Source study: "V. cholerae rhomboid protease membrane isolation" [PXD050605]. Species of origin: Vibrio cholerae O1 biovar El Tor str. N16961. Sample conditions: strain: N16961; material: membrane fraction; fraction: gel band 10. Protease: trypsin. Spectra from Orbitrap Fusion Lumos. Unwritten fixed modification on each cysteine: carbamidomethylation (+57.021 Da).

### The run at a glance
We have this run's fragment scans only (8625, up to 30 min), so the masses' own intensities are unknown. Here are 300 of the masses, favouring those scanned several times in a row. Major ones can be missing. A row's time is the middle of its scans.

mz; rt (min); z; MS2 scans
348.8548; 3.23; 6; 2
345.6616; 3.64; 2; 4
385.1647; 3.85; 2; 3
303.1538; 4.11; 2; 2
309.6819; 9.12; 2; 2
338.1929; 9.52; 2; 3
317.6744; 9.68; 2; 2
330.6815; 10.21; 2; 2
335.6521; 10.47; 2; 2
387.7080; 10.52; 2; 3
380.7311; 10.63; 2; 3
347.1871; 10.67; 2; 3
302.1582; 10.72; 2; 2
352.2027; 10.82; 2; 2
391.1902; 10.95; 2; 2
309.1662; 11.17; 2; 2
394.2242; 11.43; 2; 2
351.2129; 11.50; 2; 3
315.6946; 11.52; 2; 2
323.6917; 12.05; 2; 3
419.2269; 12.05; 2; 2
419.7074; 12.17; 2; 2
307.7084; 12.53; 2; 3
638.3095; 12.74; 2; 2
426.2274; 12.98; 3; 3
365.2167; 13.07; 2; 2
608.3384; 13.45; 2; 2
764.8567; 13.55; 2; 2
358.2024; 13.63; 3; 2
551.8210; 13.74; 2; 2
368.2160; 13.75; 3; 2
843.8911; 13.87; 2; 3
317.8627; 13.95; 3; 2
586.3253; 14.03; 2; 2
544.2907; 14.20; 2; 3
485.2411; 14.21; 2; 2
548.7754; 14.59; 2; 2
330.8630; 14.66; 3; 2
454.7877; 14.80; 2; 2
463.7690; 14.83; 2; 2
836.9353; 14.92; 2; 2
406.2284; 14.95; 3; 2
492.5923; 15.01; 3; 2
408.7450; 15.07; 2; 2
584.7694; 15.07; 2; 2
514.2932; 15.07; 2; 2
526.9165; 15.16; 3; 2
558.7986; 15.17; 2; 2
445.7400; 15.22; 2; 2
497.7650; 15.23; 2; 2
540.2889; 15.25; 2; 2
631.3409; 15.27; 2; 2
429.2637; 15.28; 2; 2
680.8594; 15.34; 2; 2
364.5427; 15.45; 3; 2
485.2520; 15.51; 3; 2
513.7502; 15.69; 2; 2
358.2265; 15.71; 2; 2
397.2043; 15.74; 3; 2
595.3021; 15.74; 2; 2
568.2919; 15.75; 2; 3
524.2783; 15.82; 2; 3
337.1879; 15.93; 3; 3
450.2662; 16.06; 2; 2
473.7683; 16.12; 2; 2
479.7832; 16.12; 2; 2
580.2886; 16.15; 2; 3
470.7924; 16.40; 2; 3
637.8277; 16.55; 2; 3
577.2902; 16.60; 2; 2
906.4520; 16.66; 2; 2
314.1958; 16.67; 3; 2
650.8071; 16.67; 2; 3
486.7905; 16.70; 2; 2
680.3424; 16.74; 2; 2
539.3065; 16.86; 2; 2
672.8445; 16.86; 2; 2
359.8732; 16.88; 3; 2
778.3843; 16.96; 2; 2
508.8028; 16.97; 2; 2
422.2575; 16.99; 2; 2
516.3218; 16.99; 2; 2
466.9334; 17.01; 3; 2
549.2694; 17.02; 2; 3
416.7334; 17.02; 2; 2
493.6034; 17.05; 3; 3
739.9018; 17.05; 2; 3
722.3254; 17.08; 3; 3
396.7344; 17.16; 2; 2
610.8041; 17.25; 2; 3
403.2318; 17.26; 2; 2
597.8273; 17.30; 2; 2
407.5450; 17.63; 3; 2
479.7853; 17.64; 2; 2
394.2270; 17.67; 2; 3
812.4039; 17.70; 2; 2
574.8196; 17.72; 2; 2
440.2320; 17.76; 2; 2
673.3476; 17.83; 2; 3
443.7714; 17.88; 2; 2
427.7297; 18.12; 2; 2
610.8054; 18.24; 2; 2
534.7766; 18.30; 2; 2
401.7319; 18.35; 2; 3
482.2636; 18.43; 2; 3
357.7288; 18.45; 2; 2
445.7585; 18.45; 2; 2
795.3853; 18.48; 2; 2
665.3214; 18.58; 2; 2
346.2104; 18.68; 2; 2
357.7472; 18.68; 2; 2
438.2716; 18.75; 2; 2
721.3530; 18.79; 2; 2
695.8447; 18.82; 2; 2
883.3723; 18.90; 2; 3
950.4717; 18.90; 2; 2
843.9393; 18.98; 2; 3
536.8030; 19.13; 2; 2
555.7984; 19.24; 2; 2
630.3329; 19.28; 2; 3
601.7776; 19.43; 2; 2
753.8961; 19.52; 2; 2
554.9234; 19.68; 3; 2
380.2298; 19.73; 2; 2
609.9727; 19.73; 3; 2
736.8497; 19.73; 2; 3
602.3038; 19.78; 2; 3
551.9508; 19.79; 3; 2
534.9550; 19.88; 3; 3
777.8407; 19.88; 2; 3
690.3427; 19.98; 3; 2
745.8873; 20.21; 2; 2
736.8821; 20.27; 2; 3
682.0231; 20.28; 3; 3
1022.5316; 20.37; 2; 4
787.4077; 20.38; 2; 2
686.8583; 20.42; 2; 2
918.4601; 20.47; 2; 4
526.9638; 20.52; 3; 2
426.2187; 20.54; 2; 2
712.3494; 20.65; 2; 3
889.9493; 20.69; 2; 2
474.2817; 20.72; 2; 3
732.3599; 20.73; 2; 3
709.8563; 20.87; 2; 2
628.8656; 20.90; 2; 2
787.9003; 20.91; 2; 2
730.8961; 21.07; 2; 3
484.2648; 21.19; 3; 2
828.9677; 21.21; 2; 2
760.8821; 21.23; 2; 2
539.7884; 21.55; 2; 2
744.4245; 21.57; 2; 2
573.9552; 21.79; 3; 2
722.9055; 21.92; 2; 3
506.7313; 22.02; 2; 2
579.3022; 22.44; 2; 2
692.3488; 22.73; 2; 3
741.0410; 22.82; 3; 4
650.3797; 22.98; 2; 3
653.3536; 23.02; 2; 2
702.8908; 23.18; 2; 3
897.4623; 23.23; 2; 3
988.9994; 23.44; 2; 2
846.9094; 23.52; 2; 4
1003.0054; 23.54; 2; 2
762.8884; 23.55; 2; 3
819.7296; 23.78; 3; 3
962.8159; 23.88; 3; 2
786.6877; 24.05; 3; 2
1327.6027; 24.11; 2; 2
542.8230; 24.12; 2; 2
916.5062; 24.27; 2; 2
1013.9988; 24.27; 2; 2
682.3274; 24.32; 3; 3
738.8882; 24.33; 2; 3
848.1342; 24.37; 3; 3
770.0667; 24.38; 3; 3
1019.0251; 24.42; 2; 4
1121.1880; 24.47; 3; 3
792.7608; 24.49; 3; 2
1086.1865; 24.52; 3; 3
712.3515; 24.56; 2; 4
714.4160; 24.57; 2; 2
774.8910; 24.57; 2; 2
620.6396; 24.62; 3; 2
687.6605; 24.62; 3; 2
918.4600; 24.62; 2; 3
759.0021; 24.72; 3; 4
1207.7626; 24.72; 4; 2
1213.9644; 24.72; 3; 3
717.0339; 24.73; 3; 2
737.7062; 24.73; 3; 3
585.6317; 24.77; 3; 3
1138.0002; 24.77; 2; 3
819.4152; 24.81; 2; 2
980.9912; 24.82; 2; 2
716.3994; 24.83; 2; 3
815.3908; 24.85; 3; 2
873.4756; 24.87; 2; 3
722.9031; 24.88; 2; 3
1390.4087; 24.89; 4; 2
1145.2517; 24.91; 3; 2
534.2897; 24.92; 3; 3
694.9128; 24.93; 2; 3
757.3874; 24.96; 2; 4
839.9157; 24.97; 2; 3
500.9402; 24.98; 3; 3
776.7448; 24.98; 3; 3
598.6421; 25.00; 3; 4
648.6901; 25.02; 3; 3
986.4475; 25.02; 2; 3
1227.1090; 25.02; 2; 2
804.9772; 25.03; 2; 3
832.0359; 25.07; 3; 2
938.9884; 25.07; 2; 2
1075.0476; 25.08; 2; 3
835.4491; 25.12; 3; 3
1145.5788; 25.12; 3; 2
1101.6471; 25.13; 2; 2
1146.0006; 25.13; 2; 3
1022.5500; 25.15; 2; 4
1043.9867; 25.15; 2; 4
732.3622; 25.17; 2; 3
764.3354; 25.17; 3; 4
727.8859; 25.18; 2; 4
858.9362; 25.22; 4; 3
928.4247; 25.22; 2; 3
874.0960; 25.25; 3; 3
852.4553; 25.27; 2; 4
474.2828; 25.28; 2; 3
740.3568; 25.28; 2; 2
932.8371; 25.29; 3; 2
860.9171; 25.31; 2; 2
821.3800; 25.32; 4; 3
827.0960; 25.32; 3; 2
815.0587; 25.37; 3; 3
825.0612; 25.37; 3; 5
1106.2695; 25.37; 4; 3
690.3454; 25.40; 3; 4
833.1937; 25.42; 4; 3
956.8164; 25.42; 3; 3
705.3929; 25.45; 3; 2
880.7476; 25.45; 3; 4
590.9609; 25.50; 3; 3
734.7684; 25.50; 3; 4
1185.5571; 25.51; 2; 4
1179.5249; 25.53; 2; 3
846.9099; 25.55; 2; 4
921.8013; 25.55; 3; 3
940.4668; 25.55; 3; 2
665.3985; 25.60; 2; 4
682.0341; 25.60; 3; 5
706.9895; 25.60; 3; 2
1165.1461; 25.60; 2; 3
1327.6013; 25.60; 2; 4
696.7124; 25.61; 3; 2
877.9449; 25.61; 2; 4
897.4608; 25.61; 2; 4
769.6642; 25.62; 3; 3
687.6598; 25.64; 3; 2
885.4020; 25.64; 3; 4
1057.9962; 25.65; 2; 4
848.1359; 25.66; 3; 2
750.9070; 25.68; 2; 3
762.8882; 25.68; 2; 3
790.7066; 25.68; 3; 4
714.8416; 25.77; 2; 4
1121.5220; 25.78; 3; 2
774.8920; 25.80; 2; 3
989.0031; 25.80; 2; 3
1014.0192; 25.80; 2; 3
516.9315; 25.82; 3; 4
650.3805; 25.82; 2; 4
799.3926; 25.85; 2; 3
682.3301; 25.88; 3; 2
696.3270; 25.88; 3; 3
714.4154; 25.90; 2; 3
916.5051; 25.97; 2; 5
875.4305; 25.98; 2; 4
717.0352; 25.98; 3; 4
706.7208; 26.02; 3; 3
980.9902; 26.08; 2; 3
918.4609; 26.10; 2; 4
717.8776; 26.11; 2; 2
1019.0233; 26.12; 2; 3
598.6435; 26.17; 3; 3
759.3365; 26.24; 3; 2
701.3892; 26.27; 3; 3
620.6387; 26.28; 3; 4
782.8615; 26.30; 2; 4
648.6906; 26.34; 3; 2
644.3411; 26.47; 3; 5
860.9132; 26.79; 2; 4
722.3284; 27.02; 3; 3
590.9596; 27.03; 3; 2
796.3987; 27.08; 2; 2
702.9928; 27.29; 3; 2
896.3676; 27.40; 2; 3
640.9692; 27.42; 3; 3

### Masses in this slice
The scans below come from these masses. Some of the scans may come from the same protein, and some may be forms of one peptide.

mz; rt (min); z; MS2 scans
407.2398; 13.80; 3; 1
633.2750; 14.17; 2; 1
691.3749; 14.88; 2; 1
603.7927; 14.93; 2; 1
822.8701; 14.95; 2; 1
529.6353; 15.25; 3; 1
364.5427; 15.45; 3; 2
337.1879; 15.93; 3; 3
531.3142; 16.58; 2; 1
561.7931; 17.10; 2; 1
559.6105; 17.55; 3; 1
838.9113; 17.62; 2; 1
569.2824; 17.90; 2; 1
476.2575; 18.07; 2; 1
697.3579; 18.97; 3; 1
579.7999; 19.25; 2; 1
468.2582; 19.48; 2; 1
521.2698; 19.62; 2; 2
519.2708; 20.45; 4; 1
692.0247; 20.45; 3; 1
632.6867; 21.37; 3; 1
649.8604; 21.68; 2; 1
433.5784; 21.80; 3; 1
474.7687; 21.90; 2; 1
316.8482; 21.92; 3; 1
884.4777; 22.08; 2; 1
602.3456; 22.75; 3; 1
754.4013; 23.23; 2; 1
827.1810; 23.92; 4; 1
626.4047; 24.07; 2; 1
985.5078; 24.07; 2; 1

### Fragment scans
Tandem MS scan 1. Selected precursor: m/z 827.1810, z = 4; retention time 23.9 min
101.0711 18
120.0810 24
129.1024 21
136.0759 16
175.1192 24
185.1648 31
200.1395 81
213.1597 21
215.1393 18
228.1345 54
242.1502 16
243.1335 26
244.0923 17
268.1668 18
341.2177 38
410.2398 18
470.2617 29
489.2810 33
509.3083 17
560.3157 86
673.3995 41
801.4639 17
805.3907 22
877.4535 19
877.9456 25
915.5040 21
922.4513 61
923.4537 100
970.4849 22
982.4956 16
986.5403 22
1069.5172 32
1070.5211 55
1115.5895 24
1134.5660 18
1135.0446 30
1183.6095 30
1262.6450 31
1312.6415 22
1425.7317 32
Leading candidate: VLQSVVIEVAGDDQVTFDKFEANQLASLNR [90%]
Protein: Na(+)-translocating NADH-quinone reductase subunit A (nqrA, Q9KPS1)
Peak assignments: imm Q = 101.0711 | imm F = 120.0810 | y1 = 175.1192 | a2 = 185.1648 | internal-QV-CO = 200.1395 | b2 = 213.1597 | internal-IE-CO = 215.1393 | internal-QV = 228.1345 | internal-LQ = 242.1502 | internal-IE = 243.1335 | internal-DQ = 244.0923 | b3 = 341.2177 | b4-H2O = 410.2398 | y4 = 489.2810 | b5-H2O = 509.3083 | y5 = 560.3157 | y6 = 673.3995 | y7 = 801.4639 | y15^2+ = 877.4535 | y8 = 915.5040 | y17-NH3^2+ = 982.4956 | y9 = 986.5403 | y10 = 1115.5895 | y20^2+ = 1134.5660 | y11 = 1262.6450

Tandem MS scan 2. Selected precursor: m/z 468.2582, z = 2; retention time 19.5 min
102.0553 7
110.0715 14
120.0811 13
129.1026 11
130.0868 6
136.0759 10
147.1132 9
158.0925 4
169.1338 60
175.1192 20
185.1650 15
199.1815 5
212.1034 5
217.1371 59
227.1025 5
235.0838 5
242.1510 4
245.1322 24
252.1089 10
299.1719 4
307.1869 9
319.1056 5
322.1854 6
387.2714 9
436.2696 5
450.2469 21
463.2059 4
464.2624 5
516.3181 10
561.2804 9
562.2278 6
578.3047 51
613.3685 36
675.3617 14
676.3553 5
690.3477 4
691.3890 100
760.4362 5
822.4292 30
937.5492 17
Leading candidate: LMIQQFR [99%]
Protein: DNA replication and repair protein RecF (recF, Q9KVX4)
Peak assignments: imm F = 120.0811 | y1-NH3 = 158.0925 | y1 = 175.1192 | a2 = 217.1371 | internal-IQ = 242.1510 | b2 = 245.1322 | y2 = 322.1854 | y3 = 450.2469 | y4-NH3 = 561.2804 | y4 = 578.3047 | y5 = 691.3890 | y6 = 822.4292
Further peaks fit a co-eluting peptide: LVNHPNIPELVR [z=3] - y3 = 387.2714 | b4 = 464.2624 | y4 = 516.3181 | y5 = 613.3685 | b6 = 675.3617 | y8 = 937.5492

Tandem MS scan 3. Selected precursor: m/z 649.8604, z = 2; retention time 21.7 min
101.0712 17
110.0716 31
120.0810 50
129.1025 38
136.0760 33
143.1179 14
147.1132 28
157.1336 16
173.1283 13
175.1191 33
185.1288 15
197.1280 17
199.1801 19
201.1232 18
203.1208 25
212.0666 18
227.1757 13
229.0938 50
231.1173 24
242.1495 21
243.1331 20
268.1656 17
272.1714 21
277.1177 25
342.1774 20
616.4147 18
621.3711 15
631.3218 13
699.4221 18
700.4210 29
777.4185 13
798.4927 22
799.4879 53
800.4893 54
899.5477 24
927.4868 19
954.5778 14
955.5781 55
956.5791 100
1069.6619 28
Leading candidate: GIQEHLFSVLR [55%]; or other [45%]
Protein: Pyrimidine/purine nucleotide 5'-monophosphate nucleosidase (VC_0899, Q9KTK3), if the peptide is right
Peak assignments: imm Q = 101.0712 | imm H = 110.0716 | imm F = 120.0810 | a2 = 143.1179 | y1 = 175.1191 | y5 = 621.3711

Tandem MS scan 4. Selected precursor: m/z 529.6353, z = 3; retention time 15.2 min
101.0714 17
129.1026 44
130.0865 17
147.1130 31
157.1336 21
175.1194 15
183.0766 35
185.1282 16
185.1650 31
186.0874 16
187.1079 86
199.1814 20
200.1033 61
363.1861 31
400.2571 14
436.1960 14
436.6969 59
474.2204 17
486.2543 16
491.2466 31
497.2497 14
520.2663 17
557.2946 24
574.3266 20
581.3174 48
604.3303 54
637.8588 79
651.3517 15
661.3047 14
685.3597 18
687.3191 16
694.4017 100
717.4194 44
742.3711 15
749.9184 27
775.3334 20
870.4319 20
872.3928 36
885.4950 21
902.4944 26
Leading candidate: AQILFEDKKNPGVK [90%]
Protein: Na(+)-translocating NADH-quinone reductase subunit A (nqrA, Q9KPS1)
Peak assignments: imm Q = 101.0714 | y1-H2O = 129.1026 | y1-NH3 = 130.0865 | y1 = 147.1130 | b2-NH3 = 183.0766 | b2 = 200.1033 | y4 = 400.2571 | y10^2+ = 581.3174 | y11^2+ = 637.8588 | b6-NH3 = 685.3597 | y12^2+ = 694.4017 | y13-NH3^2+ = 749.9184
Further peaks fit a co-eluting peptide: KLEDAQGQLIQSEK [z=3] - y3 = 363.1861 | b4 = 486.2543 | y4 = 491.2466 | b5 = 557.2946 | y5 = 604.3303 | y6 = 717.4194 | b7 = 742.3711 | b8 = 870.4319 | y8 = 902.4944

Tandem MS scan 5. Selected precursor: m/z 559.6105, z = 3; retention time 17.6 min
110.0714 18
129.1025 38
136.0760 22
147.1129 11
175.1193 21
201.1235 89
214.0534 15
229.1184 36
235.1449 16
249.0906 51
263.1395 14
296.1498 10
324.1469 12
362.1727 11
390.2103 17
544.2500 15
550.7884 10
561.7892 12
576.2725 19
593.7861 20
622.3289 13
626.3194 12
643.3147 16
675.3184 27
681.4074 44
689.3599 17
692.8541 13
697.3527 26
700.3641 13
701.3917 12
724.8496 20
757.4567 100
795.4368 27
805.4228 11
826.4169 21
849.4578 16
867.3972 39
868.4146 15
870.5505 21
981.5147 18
Leading candidate: DIVYVNM[Oxidation]HLADSQR [90%]
Protein: Pyrimidine/purine nucleotide 5'-monophosphate nucleosidase (VC_0899, Q9KTK3)
Peak assignments: imm H = 110.0714 | imm Y = 136.0760 | y1 = 175.1193 | a2 = 201.1235 | b2 = 229.1184 | y3 = 390.2103 | y9^2+ = 544.2500 | y10-CH4SO^2+ = 561.7892 | y5 = 576.2725 | y10^2+ = 593.7861 | y11-CH4SO^2+ = 643.3147 | y11^2+ = 675.3184 | y6 = 689.3599 | y12-CH4SO^2+ = 692.8541 | y12^2+ = 724.8496 | y7 = 826.4169

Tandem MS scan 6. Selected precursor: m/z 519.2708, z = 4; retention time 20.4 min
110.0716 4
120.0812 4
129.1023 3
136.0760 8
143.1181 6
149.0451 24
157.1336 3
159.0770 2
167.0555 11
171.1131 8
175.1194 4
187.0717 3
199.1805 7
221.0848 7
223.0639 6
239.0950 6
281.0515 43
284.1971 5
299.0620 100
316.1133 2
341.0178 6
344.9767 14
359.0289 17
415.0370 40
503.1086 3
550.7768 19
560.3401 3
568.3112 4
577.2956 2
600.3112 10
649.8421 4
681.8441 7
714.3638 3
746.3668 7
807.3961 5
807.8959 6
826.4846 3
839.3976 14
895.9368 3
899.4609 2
Leading candidate: VALLGEEYVGMRPTM[Oxidation]HVR [50%]; or VALLGEEYVGM[Oxidation]RPTMHVR [40%]
The peaks do not settle the modification site.
Protein: Na(+)-translocating NADH-quinone reductase subunit A (nqrA, Q9KPS1)
Peak assignments, assuming the first: imm H = 110.0716 | imm Y = 136.0760 | a2 = 143.1181 | b2 = 171.1131 | y1 = 175.1194 | b3 = 284.1971 | internal-GEE = 316.1133 | y9^2+ = 550.7768 | y10-CH4SO^2+ = 568.3112 | y10^2+ = 600.3112 | y11-CH4SO^2+ = 649.8421 | y11^2+ = 681.8441 | y12-CH4SO^2+ = 714.3638 | y12^2+ = 746.3668 | y14-CH4SO^2+ = 807.3961 | y14-CH4SO^2+ 13C = 807.8959 | y14^2+ = 839.3976 | y15^2+ = 895.9368

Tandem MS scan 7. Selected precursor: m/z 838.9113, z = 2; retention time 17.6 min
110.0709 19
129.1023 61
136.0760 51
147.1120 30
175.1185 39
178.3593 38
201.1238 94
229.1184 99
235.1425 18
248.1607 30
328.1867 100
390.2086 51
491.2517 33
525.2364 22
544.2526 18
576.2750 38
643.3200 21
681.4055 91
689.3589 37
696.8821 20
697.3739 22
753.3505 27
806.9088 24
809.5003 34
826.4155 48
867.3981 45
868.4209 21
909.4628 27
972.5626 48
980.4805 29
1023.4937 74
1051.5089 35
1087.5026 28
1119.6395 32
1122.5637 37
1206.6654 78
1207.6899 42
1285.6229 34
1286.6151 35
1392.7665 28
Same neutral mass as scan 5, at another charge and at about the same time. Shared peaks include that scan's b2, y1, y3, y5, y6, y7 and y9^2+.
Leading candidate: DIVYVNM[Oxidation]HLADSQR [90%]
Protein: Pyrimidine/purine nucleotide 5'-monophosphate nucleosidase (VC_0899, Q9KTK3)
Peak assignments: imm H = 110.0709 | imm Y = 136.0760 | y1 = 175.1185 | a2 = 201.1238 | b2 = 229.1184 | b3 = 328.1867 | y3 = 390.2086 | b4 = 491.2517 | y9^2+ = 544.2526 | y5 = 576.2750 | y6 = 689.3589 | prec-CH4SO^2+ = 806.9088 | y7 = 826.4155 | y9-CH4SO = 1023.4937 | y9 = 1087.5026 | y10-CH4SO = 1122.5637 | y11-CH4SO = 1285.6229 | y11-CH4SO 13C = 1286.6151

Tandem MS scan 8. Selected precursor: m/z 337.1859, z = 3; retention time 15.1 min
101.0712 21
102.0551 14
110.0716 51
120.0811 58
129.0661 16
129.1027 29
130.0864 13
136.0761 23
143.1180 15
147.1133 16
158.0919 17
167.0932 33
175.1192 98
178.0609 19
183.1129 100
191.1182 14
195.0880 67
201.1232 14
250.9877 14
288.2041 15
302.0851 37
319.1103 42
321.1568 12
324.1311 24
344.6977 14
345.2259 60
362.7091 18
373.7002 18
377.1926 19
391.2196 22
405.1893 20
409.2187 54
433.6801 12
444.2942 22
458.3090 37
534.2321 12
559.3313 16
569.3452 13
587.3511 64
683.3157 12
Leading candidate: EVGHELGLR [99%]
Protein: Pyrimidine/purine nucleotide 5'-monophosphate nucleosidase (VC_0899, Q9KTK3)
Peak assignments: a1 = 102.0551 | imm H = 110.0716 | y1-NH3 = 158.0919 | internal-GH-CO = 167.0932 | y1 = 175.1192 | internal-GH = 195.0880 | a2 = 201.1232 | y2 = 288.2041 | internal-GHE = 324.1311 | y3 = 345.2259 | y6^2+ = 362.7091 | y7^2+ = 391.2196 | b4-H2O = 405.1893 | b8-H2O^2+ = 409.2187 | y4 = 458.3090 | b5-H2O = 534.2321 | y5-H2O = 569.3452 | y5 = 587.3511

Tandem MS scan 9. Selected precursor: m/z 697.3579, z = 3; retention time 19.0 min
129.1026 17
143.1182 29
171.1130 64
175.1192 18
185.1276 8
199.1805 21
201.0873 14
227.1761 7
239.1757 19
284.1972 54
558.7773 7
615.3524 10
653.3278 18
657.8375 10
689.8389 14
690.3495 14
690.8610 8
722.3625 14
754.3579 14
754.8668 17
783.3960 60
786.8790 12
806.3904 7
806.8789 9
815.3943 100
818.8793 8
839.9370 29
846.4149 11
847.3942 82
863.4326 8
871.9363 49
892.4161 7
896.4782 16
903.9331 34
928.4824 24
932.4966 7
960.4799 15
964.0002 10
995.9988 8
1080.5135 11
Leading candidate: VALLGEEYVGM[Oxidation]RPTM[Oxidation]HVR [98%]
Protein: Na(+)-translocating NADH-quinone reductase subunit A (nqrA, Q9KPS1)
Peak assignments: a2 = 143.1182 | b2 = 171.1130 | y1 = 175.1192 | b3 = 284.1972 | y9^2+ = 558.7773 | y11-CH4SO^2+ = 657.8375 | y11^2+ = 689.8389 | y12-CH4SO^2+ = 722.3625 | y12^2+ = 754.3579 | y13-CH4SO^2+ = 786.8790 | y14-CH4SO^2+ = 815.3943 | y13^2+ = 818.8793 | y14^2+ = 847.3942 | y15-CH4SO^2+ = 871.9363 | y15^2+ = 903.9331 | y16-CH4SO^2+ = 928.4824 | y16^2+ = 960.4799 | y17-CH4SO^2+ = 964.0002 | y17^2+ = 995.9988

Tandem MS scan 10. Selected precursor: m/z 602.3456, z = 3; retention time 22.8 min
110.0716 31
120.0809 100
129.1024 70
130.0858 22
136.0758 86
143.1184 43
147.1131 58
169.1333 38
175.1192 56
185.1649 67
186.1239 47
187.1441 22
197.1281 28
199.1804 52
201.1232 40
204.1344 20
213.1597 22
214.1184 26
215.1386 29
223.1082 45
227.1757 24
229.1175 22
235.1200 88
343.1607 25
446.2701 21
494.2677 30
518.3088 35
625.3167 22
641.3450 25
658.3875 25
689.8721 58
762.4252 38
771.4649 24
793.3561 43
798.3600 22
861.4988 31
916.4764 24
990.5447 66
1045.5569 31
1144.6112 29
Leading candidate: IVTLPHVEDLEIAISR [90%]
Protein: Glutamate-pyruvate aminotransferase AlaA (VC_1977, Q9KQM1)
Peak assignments: imm H = 110.0716 | y1 = 175.1192 | a2 = 185.1649 | b2 = 213.1597 | y4 = 446.2701 | y11^2+ = 641.3450 | y12^2+ = 689.8721 | y9 = 1045.5569 | y10 = 1144.6112

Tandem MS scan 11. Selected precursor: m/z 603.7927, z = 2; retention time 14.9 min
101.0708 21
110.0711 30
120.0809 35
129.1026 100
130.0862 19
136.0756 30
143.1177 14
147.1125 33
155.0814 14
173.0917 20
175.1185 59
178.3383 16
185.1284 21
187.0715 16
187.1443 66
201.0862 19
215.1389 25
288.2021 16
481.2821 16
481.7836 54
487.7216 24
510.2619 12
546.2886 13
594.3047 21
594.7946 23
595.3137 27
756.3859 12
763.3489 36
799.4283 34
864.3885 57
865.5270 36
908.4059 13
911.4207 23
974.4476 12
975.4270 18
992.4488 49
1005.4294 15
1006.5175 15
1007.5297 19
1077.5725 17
Leading candidate: TLQTGCEELR [99%]
Protein: Beta sliding clamp (dnaN, Q9KVX5)
Peak assignments: imm Q = 101.0708 | y1 = 175.1185 | a2 = 187.1443 | b2 = 215.1389 | y2 = 288.2021 | y8-H2O^2+ = 487.7216 | y4 = 546.2886 | prec-H2O^2+ = 594.7946 | y6 = 763.3489 | y7 = 864.3885 | y8-H2O = 974.4476 | y8-NH3 = 975.4270 | y8 = 992.4488

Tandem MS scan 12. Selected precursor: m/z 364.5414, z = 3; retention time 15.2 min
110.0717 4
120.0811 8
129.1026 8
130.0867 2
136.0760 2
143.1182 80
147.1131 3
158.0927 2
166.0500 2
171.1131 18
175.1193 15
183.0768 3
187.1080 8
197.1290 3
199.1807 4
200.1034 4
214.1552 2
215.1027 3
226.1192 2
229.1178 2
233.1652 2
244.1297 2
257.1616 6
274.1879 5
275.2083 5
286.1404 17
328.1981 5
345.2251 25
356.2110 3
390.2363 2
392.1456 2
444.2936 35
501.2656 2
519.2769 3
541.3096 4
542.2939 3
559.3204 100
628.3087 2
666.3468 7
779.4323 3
Leading candidate: AQILFEDKK [90%]
Protein: Na(+)-translocating NADH-quinone reductase subunit A (nqrA, Q9KPS1)
Peak assignments: imm F = 120.0811 | y1-H2O = 129.1026 | y1-NH3 = 130.0867 | y1 = 147.1131 | b2-NH3 = 183.0768 | y3-NH3^2+ = 187.1080 | b2 = 200.1034 | y2 = 275.2083 | y3 = 390.2363 | y4-H2O = 501.2656 | y4 = 519.2769 | y5 = 666.3468 | y6 = 779.4323

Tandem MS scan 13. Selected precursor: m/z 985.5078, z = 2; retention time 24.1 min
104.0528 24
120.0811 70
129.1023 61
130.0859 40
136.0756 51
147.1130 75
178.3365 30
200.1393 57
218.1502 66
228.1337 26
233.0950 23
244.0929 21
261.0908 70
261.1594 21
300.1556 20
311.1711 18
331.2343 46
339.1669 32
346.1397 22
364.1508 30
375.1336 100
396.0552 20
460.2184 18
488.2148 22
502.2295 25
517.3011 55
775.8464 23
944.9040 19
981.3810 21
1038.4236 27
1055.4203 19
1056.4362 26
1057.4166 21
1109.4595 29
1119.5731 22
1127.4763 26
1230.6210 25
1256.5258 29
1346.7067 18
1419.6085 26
Leading candidate: FSEFLVQCVTNTLVNAK [90%]
Protein: D-alanine--D-alanine ligase (ddl, Q9KM17)
Peak assignments: imm F = 120.0811 | y1-H2O = 129.1023 | y1-NH3 = 130.0859 | y1 = 147.1130 | y2-H2O = 200.1393 | y2 = 218.1502 | b3-H2O = 346.1397 | b3 = 364.1508 | y11-NH3 = 1230.6210 | y12 = 1346.7067

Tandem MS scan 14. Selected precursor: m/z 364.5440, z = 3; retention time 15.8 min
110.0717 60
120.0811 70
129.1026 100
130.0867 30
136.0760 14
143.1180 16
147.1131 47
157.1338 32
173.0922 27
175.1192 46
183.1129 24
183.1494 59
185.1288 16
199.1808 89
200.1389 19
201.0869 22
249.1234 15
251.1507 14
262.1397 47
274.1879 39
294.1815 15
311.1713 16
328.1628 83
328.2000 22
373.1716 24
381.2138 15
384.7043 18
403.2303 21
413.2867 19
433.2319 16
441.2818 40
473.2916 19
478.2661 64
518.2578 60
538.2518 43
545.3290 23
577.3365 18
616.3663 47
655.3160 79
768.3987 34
Leading candidate: KAQILFEDK [90%]
Protein: Na(+)-translocating NADH-quinone reductase subunit A (nqrA, Q9KPS1)
Peak assignments: imm F = 120.0811 | y1-H2O = 129.1026 | y1-NH3 = 130.0867 | y1 = 147.1131 | b2-NH3 = 183.1129 | b2 = 200.1389 | y2 = 262.1397 | b3-NH3 = 311.1713 | b3 = 328.2000 | y3-H2O = 373.1716 | a4 = 413.2867 | b4 = 441.2818 | y4 = 538.2518

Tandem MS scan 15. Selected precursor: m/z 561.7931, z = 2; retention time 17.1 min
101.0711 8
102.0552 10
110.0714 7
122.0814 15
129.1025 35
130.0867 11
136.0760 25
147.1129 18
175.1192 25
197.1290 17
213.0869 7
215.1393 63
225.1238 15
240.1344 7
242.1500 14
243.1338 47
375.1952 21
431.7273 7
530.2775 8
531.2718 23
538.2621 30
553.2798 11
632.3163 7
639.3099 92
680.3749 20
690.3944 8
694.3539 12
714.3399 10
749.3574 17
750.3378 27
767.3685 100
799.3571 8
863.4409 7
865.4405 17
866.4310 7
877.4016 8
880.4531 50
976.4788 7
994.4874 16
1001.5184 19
Leading candidate: ELIQTYAER [99%]
Protein: D-alanine--D-alanine ligase (ddl, Q9KM17)
Peak assignments: imm Q = 101.0711 | a1 = 102.0552 | imm Y = 136.0760 | y1 = 175.1192 | a2 = 215.1393 | b2-H2O = 225.1238 | internal-IQ = 242.1500 | b2 = 243.1338 | y3 = 375.1952 | y7-H2O^2+ = 431.7273 | y4 = 538.2621 | prec-NH3^2+ = 553.2798 | y5 = 639.3099 | y6-H2O = 749.3574 | y6-NH3 = 750.3378 | y6 = 767.3685 | y7 = 880.4531

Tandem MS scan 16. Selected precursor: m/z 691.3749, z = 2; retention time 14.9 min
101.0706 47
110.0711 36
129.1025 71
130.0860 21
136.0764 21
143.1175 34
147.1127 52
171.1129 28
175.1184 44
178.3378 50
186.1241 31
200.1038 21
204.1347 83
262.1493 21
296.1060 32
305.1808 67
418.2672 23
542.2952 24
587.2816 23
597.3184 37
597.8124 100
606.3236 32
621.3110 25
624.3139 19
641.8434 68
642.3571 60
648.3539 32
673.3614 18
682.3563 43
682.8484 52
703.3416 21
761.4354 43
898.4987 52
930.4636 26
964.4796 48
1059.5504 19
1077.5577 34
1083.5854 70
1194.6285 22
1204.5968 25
Leading candidate: VAQGQHLTELTGK [99%]
Protein: DNA replication and repair protein RecF (recF, Q9KVX4)
Peak assignments: imm Q = 101.0706 | imm H = 110.0711 | y1-H2O = 129.1025 | y1-NH3 = 130.0860 | a2 = 143.1175 | y1 = 147.1127 | b2 = 171.1129 | y2-H2O = 186.1241 | internal-AQ = 200.1038 | y2 = 204.1347 | y3 = 305.1808 | y4 = 418.2672 | y10^2+ = 542.2952 | y11-H2O^2+ = 597.3184 | y11-NH3^2+ = 597.8124 | y11^2+ = 606.3236 | b6 = 621.3110 | y12^2+ = 641.8434 | y6 = 648.3539 | y7 = 761.4354 | y8 = 898.4987 | b9 = 964.4796 | b10-H2O = 1059.5504 | b10 = 1077.5577 | y10 = 1083.5854 | y11-NH3 = 1194.6285

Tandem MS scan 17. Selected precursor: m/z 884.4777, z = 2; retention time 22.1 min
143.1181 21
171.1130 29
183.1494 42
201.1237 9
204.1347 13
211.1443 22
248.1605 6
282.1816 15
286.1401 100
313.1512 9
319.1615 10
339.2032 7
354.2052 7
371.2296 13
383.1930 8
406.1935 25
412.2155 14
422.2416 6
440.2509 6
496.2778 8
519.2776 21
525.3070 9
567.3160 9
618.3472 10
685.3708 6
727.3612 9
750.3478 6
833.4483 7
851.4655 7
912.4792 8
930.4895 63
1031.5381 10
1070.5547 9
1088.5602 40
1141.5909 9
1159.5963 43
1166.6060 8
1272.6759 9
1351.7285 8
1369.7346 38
Leading candidate: GLDLPIAGTPSQVISDGK [99%]
Protein: Na(+)-translocating NADH-quinone reductase subunit A (nqrA, Q9KPS1)
Peak assignments: a2 = 143.1181 | b2 = 171.1130 | internal-LP-CO = 183.1494 | internal-IS = 201.1237 | y2 = 204.1347 | internal-LP = 211.1443 | internal-PIA = 282.1816 | b3 = 286.1401 | internal-PSQ = 313.1512 | y3 = 319.1615 | internal-PIAG = 339.2032 | y4 = 406.1935 | internal-PIAGT = 440.2509 | b5 = 496.2778 | y5 = 519.2776 | internal-PSQVI = 525.3070 | y6 = 618.3472 | y14^2+ = 685.3708 | y9-H2O = 912.4792 | y9 = 930.4895 | y10 = 1031.5381 | y11-H2O = 1070.5547 | y11 = 1088.5602 | y12-H2O = 1141.5909 | y12 = 1159.5963 | y13 = 1272.6759 | y14-H2O = 1351.7285 | y14 = 1369.7346

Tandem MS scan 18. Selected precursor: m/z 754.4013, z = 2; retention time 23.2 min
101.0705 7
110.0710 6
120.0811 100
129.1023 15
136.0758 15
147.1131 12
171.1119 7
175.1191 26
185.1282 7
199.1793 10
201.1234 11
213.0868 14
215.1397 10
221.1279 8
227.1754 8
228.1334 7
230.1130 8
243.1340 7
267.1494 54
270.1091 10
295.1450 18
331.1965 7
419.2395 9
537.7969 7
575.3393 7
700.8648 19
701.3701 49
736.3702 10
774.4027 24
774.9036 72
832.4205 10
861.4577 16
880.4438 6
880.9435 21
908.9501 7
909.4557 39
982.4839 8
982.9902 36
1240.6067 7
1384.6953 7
Leading candidate: TQLVESGLWTAFR [45%]; or KGDFYALLGPNGAGK [5%]; or other [50%]
More than one sequence is compatible with the scan.
Protein: Na(+)-translocating NADH-quinone reductase subunit A (nqrA, Q9KPS1), if the peptide is right
Peak assignments, assuming the first: imm Q = 101.0705 | imm F = 120.0811 | y1 = 175.1191 | b2-NH3 = 213.0868 | b2 = 230.1130

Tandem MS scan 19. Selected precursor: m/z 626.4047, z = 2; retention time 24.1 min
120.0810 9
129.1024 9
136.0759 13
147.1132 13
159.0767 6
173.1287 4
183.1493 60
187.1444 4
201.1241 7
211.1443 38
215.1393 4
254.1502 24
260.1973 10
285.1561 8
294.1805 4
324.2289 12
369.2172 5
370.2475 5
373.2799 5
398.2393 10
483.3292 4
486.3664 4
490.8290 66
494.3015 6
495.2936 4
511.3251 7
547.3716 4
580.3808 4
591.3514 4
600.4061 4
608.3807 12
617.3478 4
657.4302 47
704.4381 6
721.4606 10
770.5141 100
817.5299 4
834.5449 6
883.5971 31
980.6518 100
Leading candidate: ASLPILGNLLLK [99%]
Protein: Beta sliding clamp (dnaN, Q9KVX5)
Peak assignments: y1-H2O = 129.1024 | y1 = 147.1132 | b2 = 159.0767 | internal-SL-CO = 173.1287 | internal-LP-CO = 183.1493 | internal-SL = 201.1241 | internal-LP = 211.1443 | b3-H2O = 254.1502 | y2 = 260.1973 | internal-LGN = 285.1561 | internal-LPI = 324.2289 | b4 = 369.2172 | y3 = 373.2799 | internal-ILGN = 398.2393 | y4 = 486.3664 | y9^2+ = 490.8290 | internal-PILGN = 495.2936 | y10^2+ = 547.3716 | y5 = 600.4061 | internal-PILGNL = 608.3807 | y6 = 657.4302 | y7 = 770.5141 | y8 = 883.5971 | y9 = 980.6518

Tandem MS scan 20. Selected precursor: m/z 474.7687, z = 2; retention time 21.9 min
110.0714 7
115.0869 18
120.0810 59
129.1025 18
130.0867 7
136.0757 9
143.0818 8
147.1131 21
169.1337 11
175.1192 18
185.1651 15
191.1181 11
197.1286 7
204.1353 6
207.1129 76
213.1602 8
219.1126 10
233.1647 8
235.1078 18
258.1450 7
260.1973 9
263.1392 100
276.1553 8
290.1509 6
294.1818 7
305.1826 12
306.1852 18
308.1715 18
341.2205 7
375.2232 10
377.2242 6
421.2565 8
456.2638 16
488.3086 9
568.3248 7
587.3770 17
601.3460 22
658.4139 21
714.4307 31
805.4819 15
Leading candidate: SFLGHLFK [98%]
Protein: Na(+)-translocating NADH-quinone reductase subunit A (nqrA, Q9KPS1)
Peak assignments: imm H = 110.0714 | imm F = 120.0810 | y1-H2O = 129.1025 | y1-NH3 = 130.0867 | y1 = 147.1131 | a2 = 207.1129 | b2 = 235.1078 | y2 = 294.1818 | internal-LGH = 308.1715 | internal-LGHL = 421.2565 | y5 = 601.3460 | y6 = 714.4307
Further peaks fit a co-eluting peptide: AAFAVLVEK [z=2] - b2 = 143.0818 | y2 = 276.1553 | b3 = 290.1509 | y3 = 375.2232 | y4 = 488.3086 | y5 = 587.3770 | y6 = 658.4139 | y7 = 805.4819

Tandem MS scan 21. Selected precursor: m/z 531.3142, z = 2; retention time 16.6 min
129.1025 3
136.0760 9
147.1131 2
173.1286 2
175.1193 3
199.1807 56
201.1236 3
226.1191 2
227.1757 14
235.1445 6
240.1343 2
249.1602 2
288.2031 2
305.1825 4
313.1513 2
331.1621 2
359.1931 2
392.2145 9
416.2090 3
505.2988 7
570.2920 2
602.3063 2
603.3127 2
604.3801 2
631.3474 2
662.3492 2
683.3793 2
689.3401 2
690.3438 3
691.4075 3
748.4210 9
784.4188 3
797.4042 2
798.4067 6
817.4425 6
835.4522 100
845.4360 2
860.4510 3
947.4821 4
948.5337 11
Leading candidate: IISGSVLSGTK [99%]
Protein: Na(+)-translocating NADH-quinone reductase subunit A (nqrA, Q9KPS1)
Peak assignments: y1-H2O = 129.1025 | y1 = 147.1131 | internal-IS-CO = 173.1286 | a2 = 199.1807 | internal-IS = 201.1236 | b2 = 227.1757 | y3 = 305.1825 | internal-SGSV = 331.1621 | internal-LSGT = 359.1931 | y4 = 392.2145 | y5 = 505.2988 | y8 = 748.4210 | y9-H2O = 817.4425 | y9 = 835.4522 | y10 = 948.5337

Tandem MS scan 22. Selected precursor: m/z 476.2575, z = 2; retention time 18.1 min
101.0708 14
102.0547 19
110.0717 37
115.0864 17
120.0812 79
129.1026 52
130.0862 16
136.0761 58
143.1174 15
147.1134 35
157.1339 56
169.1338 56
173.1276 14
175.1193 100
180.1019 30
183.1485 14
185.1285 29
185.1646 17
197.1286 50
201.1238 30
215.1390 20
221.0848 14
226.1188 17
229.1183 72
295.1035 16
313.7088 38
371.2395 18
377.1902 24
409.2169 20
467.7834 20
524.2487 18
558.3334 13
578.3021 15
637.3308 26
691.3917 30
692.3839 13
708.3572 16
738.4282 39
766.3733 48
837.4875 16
Compared with scan 2, the neutral mass is about 16.00 Da heavier. Shared peaks include scan 2's y1, y4 and y5.
Leading candidate: LM[Oxidation]IQQFR [95%]
Protein: DNA replication and repair protein RecF (recF, Q9KVX4)
Peak assignments: imm Q = 101.0708 | imm F = 120.0812 | y1 = 175.1193 | b2-CH4SO = 197.1286 | y4 = 578.3021 | y5 = 691.3917

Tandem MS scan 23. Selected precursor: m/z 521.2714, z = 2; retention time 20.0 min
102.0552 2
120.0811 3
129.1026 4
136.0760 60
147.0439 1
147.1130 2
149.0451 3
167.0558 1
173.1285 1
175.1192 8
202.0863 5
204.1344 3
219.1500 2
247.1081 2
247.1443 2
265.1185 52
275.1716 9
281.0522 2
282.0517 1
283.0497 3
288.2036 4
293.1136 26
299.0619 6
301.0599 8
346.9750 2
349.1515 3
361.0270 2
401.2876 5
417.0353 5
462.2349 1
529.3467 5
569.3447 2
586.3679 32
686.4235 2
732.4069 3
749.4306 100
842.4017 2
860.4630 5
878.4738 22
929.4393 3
Leading candidate: YEYGQLLR [99%]
Protein: Na(+)-translocating NADH-quinone reductase subunit A (nqrA, Q9KPS1)
Peak assignments: imm E = 102.0552 | imm Y = 136.0760 | y1 = 175.1192 | a2 = 265.1185 | y2 = 288.2036 | b2 = 293.1136 | internal-YGQ = 349.1515 | y3 = 401.2876 | internal-YGQL = 462.2349 | y4 = 529.3467 | y5-NH3 = 569.3447 | y5 = 586.3679 | y6-NH3 = 732.4069 | y6 = 749.4306 | y7-H2O = 860.4630 | y7 = 878.4738

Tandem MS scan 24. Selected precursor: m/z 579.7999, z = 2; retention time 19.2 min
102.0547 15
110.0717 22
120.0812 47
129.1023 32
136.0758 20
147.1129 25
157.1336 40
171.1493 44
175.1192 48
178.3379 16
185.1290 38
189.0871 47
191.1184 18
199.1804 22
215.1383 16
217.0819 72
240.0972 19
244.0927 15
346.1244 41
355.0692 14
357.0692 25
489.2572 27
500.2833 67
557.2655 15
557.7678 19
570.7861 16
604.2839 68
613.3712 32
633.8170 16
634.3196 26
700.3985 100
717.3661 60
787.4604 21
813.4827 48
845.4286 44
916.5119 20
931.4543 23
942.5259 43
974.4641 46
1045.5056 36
Leading candidate: LAEQIDQWR [99%]
Protein: DNA replication and repair protein RecF (recF, Q9KVX4)
Peak assignments: imm E = 102.0547 | a2 = 157.1336 | y1 = 175.1192 | b2 = 185.1290 | y3 = 489.2572 | y4 = 604.2839 | y5 = 717.3661 | y6 = 845.4286 | y7 = 974.4641 | y8 = 1045.5056

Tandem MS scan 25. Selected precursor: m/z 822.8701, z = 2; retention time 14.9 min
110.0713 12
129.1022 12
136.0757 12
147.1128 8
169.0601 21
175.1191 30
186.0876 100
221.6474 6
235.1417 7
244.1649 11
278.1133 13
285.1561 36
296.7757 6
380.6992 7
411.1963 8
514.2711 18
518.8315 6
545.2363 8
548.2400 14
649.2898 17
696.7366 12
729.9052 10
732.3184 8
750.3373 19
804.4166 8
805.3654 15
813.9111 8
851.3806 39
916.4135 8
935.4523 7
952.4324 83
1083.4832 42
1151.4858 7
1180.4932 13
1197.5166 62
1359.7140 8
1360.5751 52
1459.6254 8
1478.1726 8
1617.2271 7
Leading candidate: GQVYNMTTTTNGSDR [99%]
Protein: Na(+)-translocating NADH-quinone reductase subunit A (nqrA, Q9KPS1)
Peak assignments: imm Y = 136.0757 | b2-NH3 = 169.0601 | y1 = 175.1191 | b2 = 186.0876 | internal-YN = 278.1133 | b3 = 285.1561 | b5-NH3 = 545.2363 | y5 = 548.2400 | y6 = 649.2898 | y7-H2O = 732.3184 | y7 = 750.3373 | y8 = 851.3806 | y9 = 952.4324 | y10 = 1083.4832 | y11-NH3 = 1180.4932 | y11 = 1197.5166 | y12 = 1360.5751

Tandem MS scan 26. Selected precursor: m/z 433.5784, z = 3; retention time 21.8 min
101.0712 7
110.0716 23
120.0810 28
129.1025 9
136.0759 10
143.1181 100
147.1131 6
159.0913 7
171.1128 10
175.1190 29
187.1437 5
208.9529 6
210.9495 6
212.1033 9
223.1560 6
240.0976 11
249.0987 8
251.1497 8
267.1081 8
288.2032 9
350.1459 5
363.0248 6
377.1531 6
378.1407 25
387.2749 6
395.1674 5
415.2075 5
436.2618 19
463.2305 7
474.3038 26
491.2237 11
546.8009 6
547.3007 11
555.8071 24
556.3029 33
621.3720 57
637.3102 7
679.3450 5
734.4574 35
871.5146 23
Leading candidate: GIQEHLFSVLR [99%]
Protein: Pyrimidine/purine nucleotide 5'-monophosphate nucleosidase (VC_0899, Q9KTK3)
Peak assignments: imm Q = 101.0712 | imm H = 110.0716 | imm F = 120.0810 | a2 = 143.1181 | b2 = 171.1128 | y1 = 175.1190 | internal-HL-CO = 223.1560 | internal-EH-H2O = 249.0987 | internal-HL = 251.1497 | internal-EH = 267.1081 | y2 = 288.2032 | y3 = 387.2749 | internal-QEH = 395.1674 | y7^2+ = 436.2618 | y4 = 474.3038 | y9-H2O^2+ = 555.8071 | y9-NH3^2+ = 556.3029 | y5 = 621.3720 | y6 = 734.4574 | y7 = 871.5146

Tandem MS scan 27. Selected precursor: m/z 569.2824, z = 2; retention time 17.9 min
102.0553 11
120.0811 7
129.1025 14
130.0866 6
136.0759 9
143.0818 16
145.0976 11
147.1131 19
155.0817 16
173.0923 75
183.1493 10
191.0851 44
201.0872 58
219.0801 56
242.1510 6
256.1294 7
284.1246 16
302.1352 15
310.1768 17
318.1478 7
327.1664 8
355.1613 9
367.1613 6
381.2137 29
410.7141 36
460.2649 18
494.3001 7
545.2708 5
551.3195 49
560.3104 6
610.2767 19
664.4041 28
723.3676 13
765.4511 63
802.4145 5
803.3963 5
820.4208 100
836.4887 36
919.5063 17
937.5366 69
Leading candidate: SMVPIGNYEK [98%]
Protein: Na(+)-translocating NADH-quinone reductase subunit A (nqrA, Q9KPS1)
Peak assignments: imm E = 102.0553 | y1-H2O = 129.1025 | y1-NH3 = 130.0866 | imm Y = 136.0759 | y1 = 147.1131 | a2 = 191.0851 | b2 = 219.0801 | b3 = 318.1478 | y7^2+ = 410.7141 | internal-PIGNY = 545.2708 | y6 = 723.3676 | y7-H2O = 802.4145 | y7-NH3 = 803.3963 | y7 = 820.4208
Further peaks fit a co-eluting peptide: AETATLGIAYK [z=2] - b2 = 201.0872 | b3 = 302.1352 | y2 = 310.1768 | y3 = 381.2137 | y4 = 494.3001 | y5 = 551.3195 | y6 = 664.4041 | y7 = 765.4511 | y8 = 836.4887 | y9 = 937.5366

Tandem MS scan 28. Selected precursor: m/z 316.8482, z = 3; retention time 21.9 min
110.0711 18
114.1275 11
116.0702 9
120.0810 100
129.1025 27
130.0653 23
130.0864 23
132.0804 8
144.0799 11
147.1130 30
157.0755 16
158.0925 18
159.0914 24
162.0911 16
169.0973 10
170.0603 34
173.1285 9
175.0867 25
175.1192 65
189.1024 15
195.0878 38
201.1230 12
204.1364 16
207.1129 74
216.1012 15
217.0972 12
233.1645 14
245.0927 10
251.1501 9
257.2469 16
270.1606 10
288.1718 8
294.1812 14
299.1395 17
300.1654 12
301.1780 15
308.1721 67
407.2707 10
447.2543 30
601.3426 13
The same neutral mass as scan 20, at another charge and at about the same time. Shared peaks include scan 20's y1, y2 and y5.
Leading candidate: SFLGHLFK [95%]
Protein: Na(+)-translocating NADH-quinone reductase subunit A (nqrA, Q9KPS1)
Peak assignments: imm H = 110.0711 | imm F = 120.0810 | y1-H2O = 129.1025 | y1-NH3 = 130.0864 | y1 = 147.1130 | y3^2+ = 204.1364 | a2 = 207.1129 | b2-H2O = 217.0972 | y2 = 294.1812 | y5^2+ = 301.1780 | internal-LGH = 308.1721 | y3 = 407.2707 | y5 = 601.3426

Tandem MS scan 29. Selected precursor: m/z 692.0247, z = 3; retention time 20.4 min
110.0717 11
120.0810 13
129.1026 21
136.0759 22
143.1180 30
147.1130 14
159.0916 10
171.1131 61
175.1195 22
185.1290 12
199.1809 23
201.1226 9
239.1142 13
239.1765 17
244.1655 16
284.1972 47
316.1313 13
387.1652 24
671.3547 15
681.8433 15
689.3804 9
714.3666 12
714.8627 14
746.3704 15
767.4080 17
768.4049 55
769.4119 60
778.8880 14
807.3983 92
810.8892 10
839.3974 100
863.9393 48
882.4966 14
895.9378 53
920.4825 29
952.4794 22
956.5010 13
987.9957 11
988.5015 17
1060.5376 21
Leading candidate: VALLGEEYVGMRPTM[Oxidation]HVR [50%]; or VALLGEEYVGM[Oxidation]RPTMHVR [40%]
The peaks do not settle the modification site.
Protein: Na(+)-translocating NADH-quinone reductase subunit A (nqrA, Q9KPS1)
Peak assignments, assuming the first: imm H = 110.0717 | imm Y = 136.0759 | a2 = 143.1180 | b2 = 171.1131 | y1 = 175.1195 | internal-AL = 185.1290 | b3 = 284.1972 | y11^2+ = 681.8433 | y12-CH4SO^2+ = 714.3666 | y12-CH4SO^2+ 13C = 714.8627 | y12^2+ = 746.3704 | y13-CH4SO^2+ = 778.8880 | y14-CH4SO^2+ = 807.3983 | y13^2+ = 810.8892 | y14^2+ = 839.3974 | y15-CH4SO^2+ = 863.9393 | y15^2+ = 895.9378 | y16-CH4SO^2+ = 920.4825 | y16^2+ = 952.4794 | b9-H2O = 956.5010 | y17^2+ = 987.9957 | y17^2+ 13C = 988.5015

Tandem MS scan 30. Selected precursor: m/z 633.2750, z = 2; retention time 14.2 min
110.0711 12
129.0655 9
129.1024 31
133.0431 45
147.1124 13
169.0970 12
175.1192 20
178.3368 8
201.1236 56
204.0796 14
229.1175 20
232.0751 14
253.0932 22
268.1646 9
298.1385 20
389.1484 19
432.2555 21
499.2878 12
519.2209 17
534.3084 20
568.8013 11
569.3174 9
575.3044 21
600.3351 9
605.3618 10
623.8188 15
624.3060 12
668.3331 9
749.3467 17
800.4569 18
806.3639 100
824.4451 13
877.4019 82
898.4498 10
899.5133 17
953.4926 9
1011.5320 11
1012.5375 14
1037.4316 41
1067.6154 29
Leading candidate: DLCAGDSDSAVR [99%]
Protein: Na(+)-translocating NADH-quinone reductase subunit A (nqrA, Q9KPS1)
Peak assignments: internal-AG = 129.0655 | imm C(cam) = 133.0431 | y1 = 175.1192 | a2 = 201.1236 | internal-CA-CO = 204.0796 | b2 = 229.1175 | internal-CA = 232.0751 | b3 = 389.1484 | y4 = 432.2555 | y10^2+ = 519.2209 | y7 = 749.3467 | y8 = 806.3639 | y9 = 877.4019 | y10 = 1037.4316

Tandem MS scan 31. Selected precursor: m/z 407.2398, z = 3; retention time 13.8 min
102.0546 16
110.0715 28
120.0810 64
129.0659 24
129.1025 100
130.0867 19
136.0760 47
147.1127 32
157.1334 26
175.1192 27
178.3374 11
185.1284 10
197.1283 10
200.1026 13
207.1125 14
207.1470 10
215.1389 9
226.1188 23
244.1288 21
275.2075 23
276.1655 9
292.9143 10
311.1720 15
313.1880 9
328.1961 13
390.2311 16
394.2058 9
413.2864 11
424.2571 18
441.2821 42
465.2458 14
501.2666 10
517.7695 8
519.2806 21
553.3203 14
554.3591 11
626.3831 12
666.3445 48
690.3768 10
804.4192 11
Relative to scan 14, this peptide measures about 128.09 Da heavier. The peaks in common include that scan's b3, b4 and y1. Shifted by that mass: that scan's y2 to 390.2311 (y3 here), y4 to 666.3445 (y5 here).
Leading candidate: KAQILFEDKK [99%]
Protein: Na(+)-translocating NADH-quinone reductase subunit A (nqrA, Q9KPS1)
Peak assignments: imm E = 102.0546 | imm F = 120.0810 | y1-H2O = 129.1025 | y1-NH3 = 130.0867 | y1 = 147.1127 | y2 = 275.2075 | b3-NH3 = 311.1720 | internal-AQI = 313.1880 | b3 = 328.1961 | y3 = 390.2311 | a4 = 413.2864 | b4-NH3 = 424.2571 | b4 = 441.2821 | y4-H2O = 501.2666 | y4 = 519.2806 | b5 = 554.3591 | y5 = 666.3445

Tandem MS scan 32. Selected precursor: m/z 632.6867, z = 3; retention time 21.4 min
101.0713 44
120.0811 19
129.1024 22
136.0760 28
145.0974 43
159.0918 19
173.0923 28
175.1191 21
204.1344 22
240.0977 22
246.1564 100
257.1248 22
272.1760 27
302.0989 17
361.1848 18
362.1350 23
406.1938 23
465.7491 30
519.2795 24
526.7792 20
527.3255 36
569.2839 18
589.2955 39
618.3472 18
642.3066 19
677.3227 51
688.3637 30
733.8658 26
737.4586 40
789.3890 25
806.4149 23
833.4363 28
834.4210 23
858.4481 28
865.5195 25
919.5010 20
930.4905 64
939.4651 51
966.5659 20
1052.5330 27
Relative to scan 17, this peptide measures about 128.10 Da heavier. The peaks in common include that scan's y2, y4, y5, y6 and y9.
Leading candidate: KGLDLPIAGTPSQVISDGK [99%]
Protein: Na(+)-translocating NADH-quinone reductase subunit A (nqrA, Q9KPS1)
Peak assignments: imm Q = 101.0713 | y1-H2O = 129.1024 | y2 = 204.1344 | y4 = 406.1938 | y9^2+ = 465.7491 | y5 = 519.2795 | b5 = 527.3255 | y6 = 618.3472 | b7 = 737.4586 | y8 = 833.4363 | b9 = 865.5195 | y9 = 930.4905 | b10 = 966.5659

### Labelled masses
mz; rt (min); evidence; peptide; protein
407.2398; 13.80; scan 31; KAQILFEDKK; nqrA
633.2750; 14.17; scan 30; DLCAGDSDSAVR; nqrA
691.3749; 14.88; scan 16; VAQGQHLTELTGK; recF
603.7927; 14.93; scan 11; TLQTGCEELR; dnaN
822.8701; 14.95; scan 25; GQVYNMTTTTNGSDR; nqrA
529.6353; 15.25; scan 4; AQILFEDKKNPGVK; nqrA
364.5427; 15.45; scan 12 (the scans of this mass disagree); AQILFEDKK; nqrA
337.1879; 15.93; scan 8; EVGHELGLR; Pyrimidine/purine nucleotide 5'-monophosphate nucleosidase (Q9KTK3)
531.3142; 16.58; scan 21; IISGSVLSGTK; nqrA
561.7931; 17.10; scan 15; ELIQTYAER; ddl
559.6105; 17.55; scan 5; DIVYVNM[Oxidation]HLADSQR; Pyrimidine/purine nucleotide 5'-monophosphate nucleosidase (Q9KTK3)
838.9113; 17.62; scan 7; DIVYVNM[Oxidation]HLADSQR; Pyrimidine/purine nucleotide 5'-monophosphate nucleosidase (Q9KTK3)
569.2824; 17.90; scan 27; SMVPIGNYEK; nqrA
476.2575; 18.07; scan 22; LM[Oxidation]IQQFR; recF
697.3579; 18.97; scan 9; VALLGEEYVGM[Oxidation]RPTM[Oxidation]HVR; nqrA
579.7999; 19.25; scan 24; LAEQIDQWR; recF
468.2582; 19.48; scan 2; LMIQQFR; recF
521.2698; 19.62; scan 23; YEYGQLLR; nqrA
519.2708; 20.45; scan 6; VALLGEEYVGMRPTM[Oxidation]HVR (site uncertain); nqrA
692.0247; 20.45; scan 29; VALLGEEYVGMRPTM[Oxidation]HVR (site uncertain); nqrA
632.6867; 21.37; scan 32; KGLDLPIAGTPSQVISDGK; nqrA
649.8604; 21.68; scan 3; GIQEHLFSVLR (uncertain); Pyrimidine/purine nucleotide 5'-monophosphate nucleosidase (Q9KTK3), if the peptide is right
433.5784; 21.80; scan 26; GIQEHLFSVLR; Pyrimidine/purine nucleotide 5'-monophosphate nucleosidase (Q9KTK3)
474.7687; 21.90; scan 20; SFLGHLFK; nqrA
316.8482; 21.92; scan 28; SFLGHLFK; nqrA
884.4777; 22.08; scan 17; GLDLPIAGTPSQVISDGK; nqrA
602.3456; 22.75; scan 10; IVTLPHVEDLEIAISR; Glutamate-pyruvate aminotransferase AlaA (Q9KQM1)
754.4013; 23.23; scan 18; TQLVESGLWTAFR (only a guess); nqrA, if the peptide is right
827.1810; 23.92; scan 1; VLQSVVIEVAGDDQVTFDKFEANQLASLNR; nqrA
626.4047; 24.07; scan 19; ASLPILGNLLLK; dnaN
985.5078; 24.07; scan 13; FSEFLVQCVTNTLVNAK; ddl

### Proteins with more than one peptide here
- Scans 1, 4, 6, 9, 12, 14, 17, 20, 21, 23, 25, 27, 28, 29, 30, 31 and 32: 14 peptides of Na(+)-translocating NADH-quinone reductase subunit A (nqrA, Q9KPS1). These scans cover residues 6-24, 29-46, 53-67, 86-115, 298-308, 350-382, 396-407 and 429-436 of its 446 residues. Scan 18 may belong here too.
- Scans 2, 16, 22 and 24: 3 peptides of DNA replication and repair protein RecF (recF, Q9KVX4). These scans cover residues 6-12, 189-197 and 288-300 of its 363 residues.
- Scans 5, 7, 8 and 26: 3 peptides of Pyrimidine/purine nucleotide 5'-monophosphate nucleosidase (VC_0899, Q9KTK3). These scans cover residues 97-121 and 171-179 of its 457 residues. Scan 3 may belong here too.
- Scans 11 and 19: 2 peptides of Beta sliding clamp (dnaN, Q9KVX5). These scans cover residues 25-36 and 255-264 of its 366 residues.
- Scans 13 and 15: 2 peptides of D-alanine--D-alanine ligase (ddl, Q9KM17). These scans cover residues 259-267 and 318-334 of its 334 residues.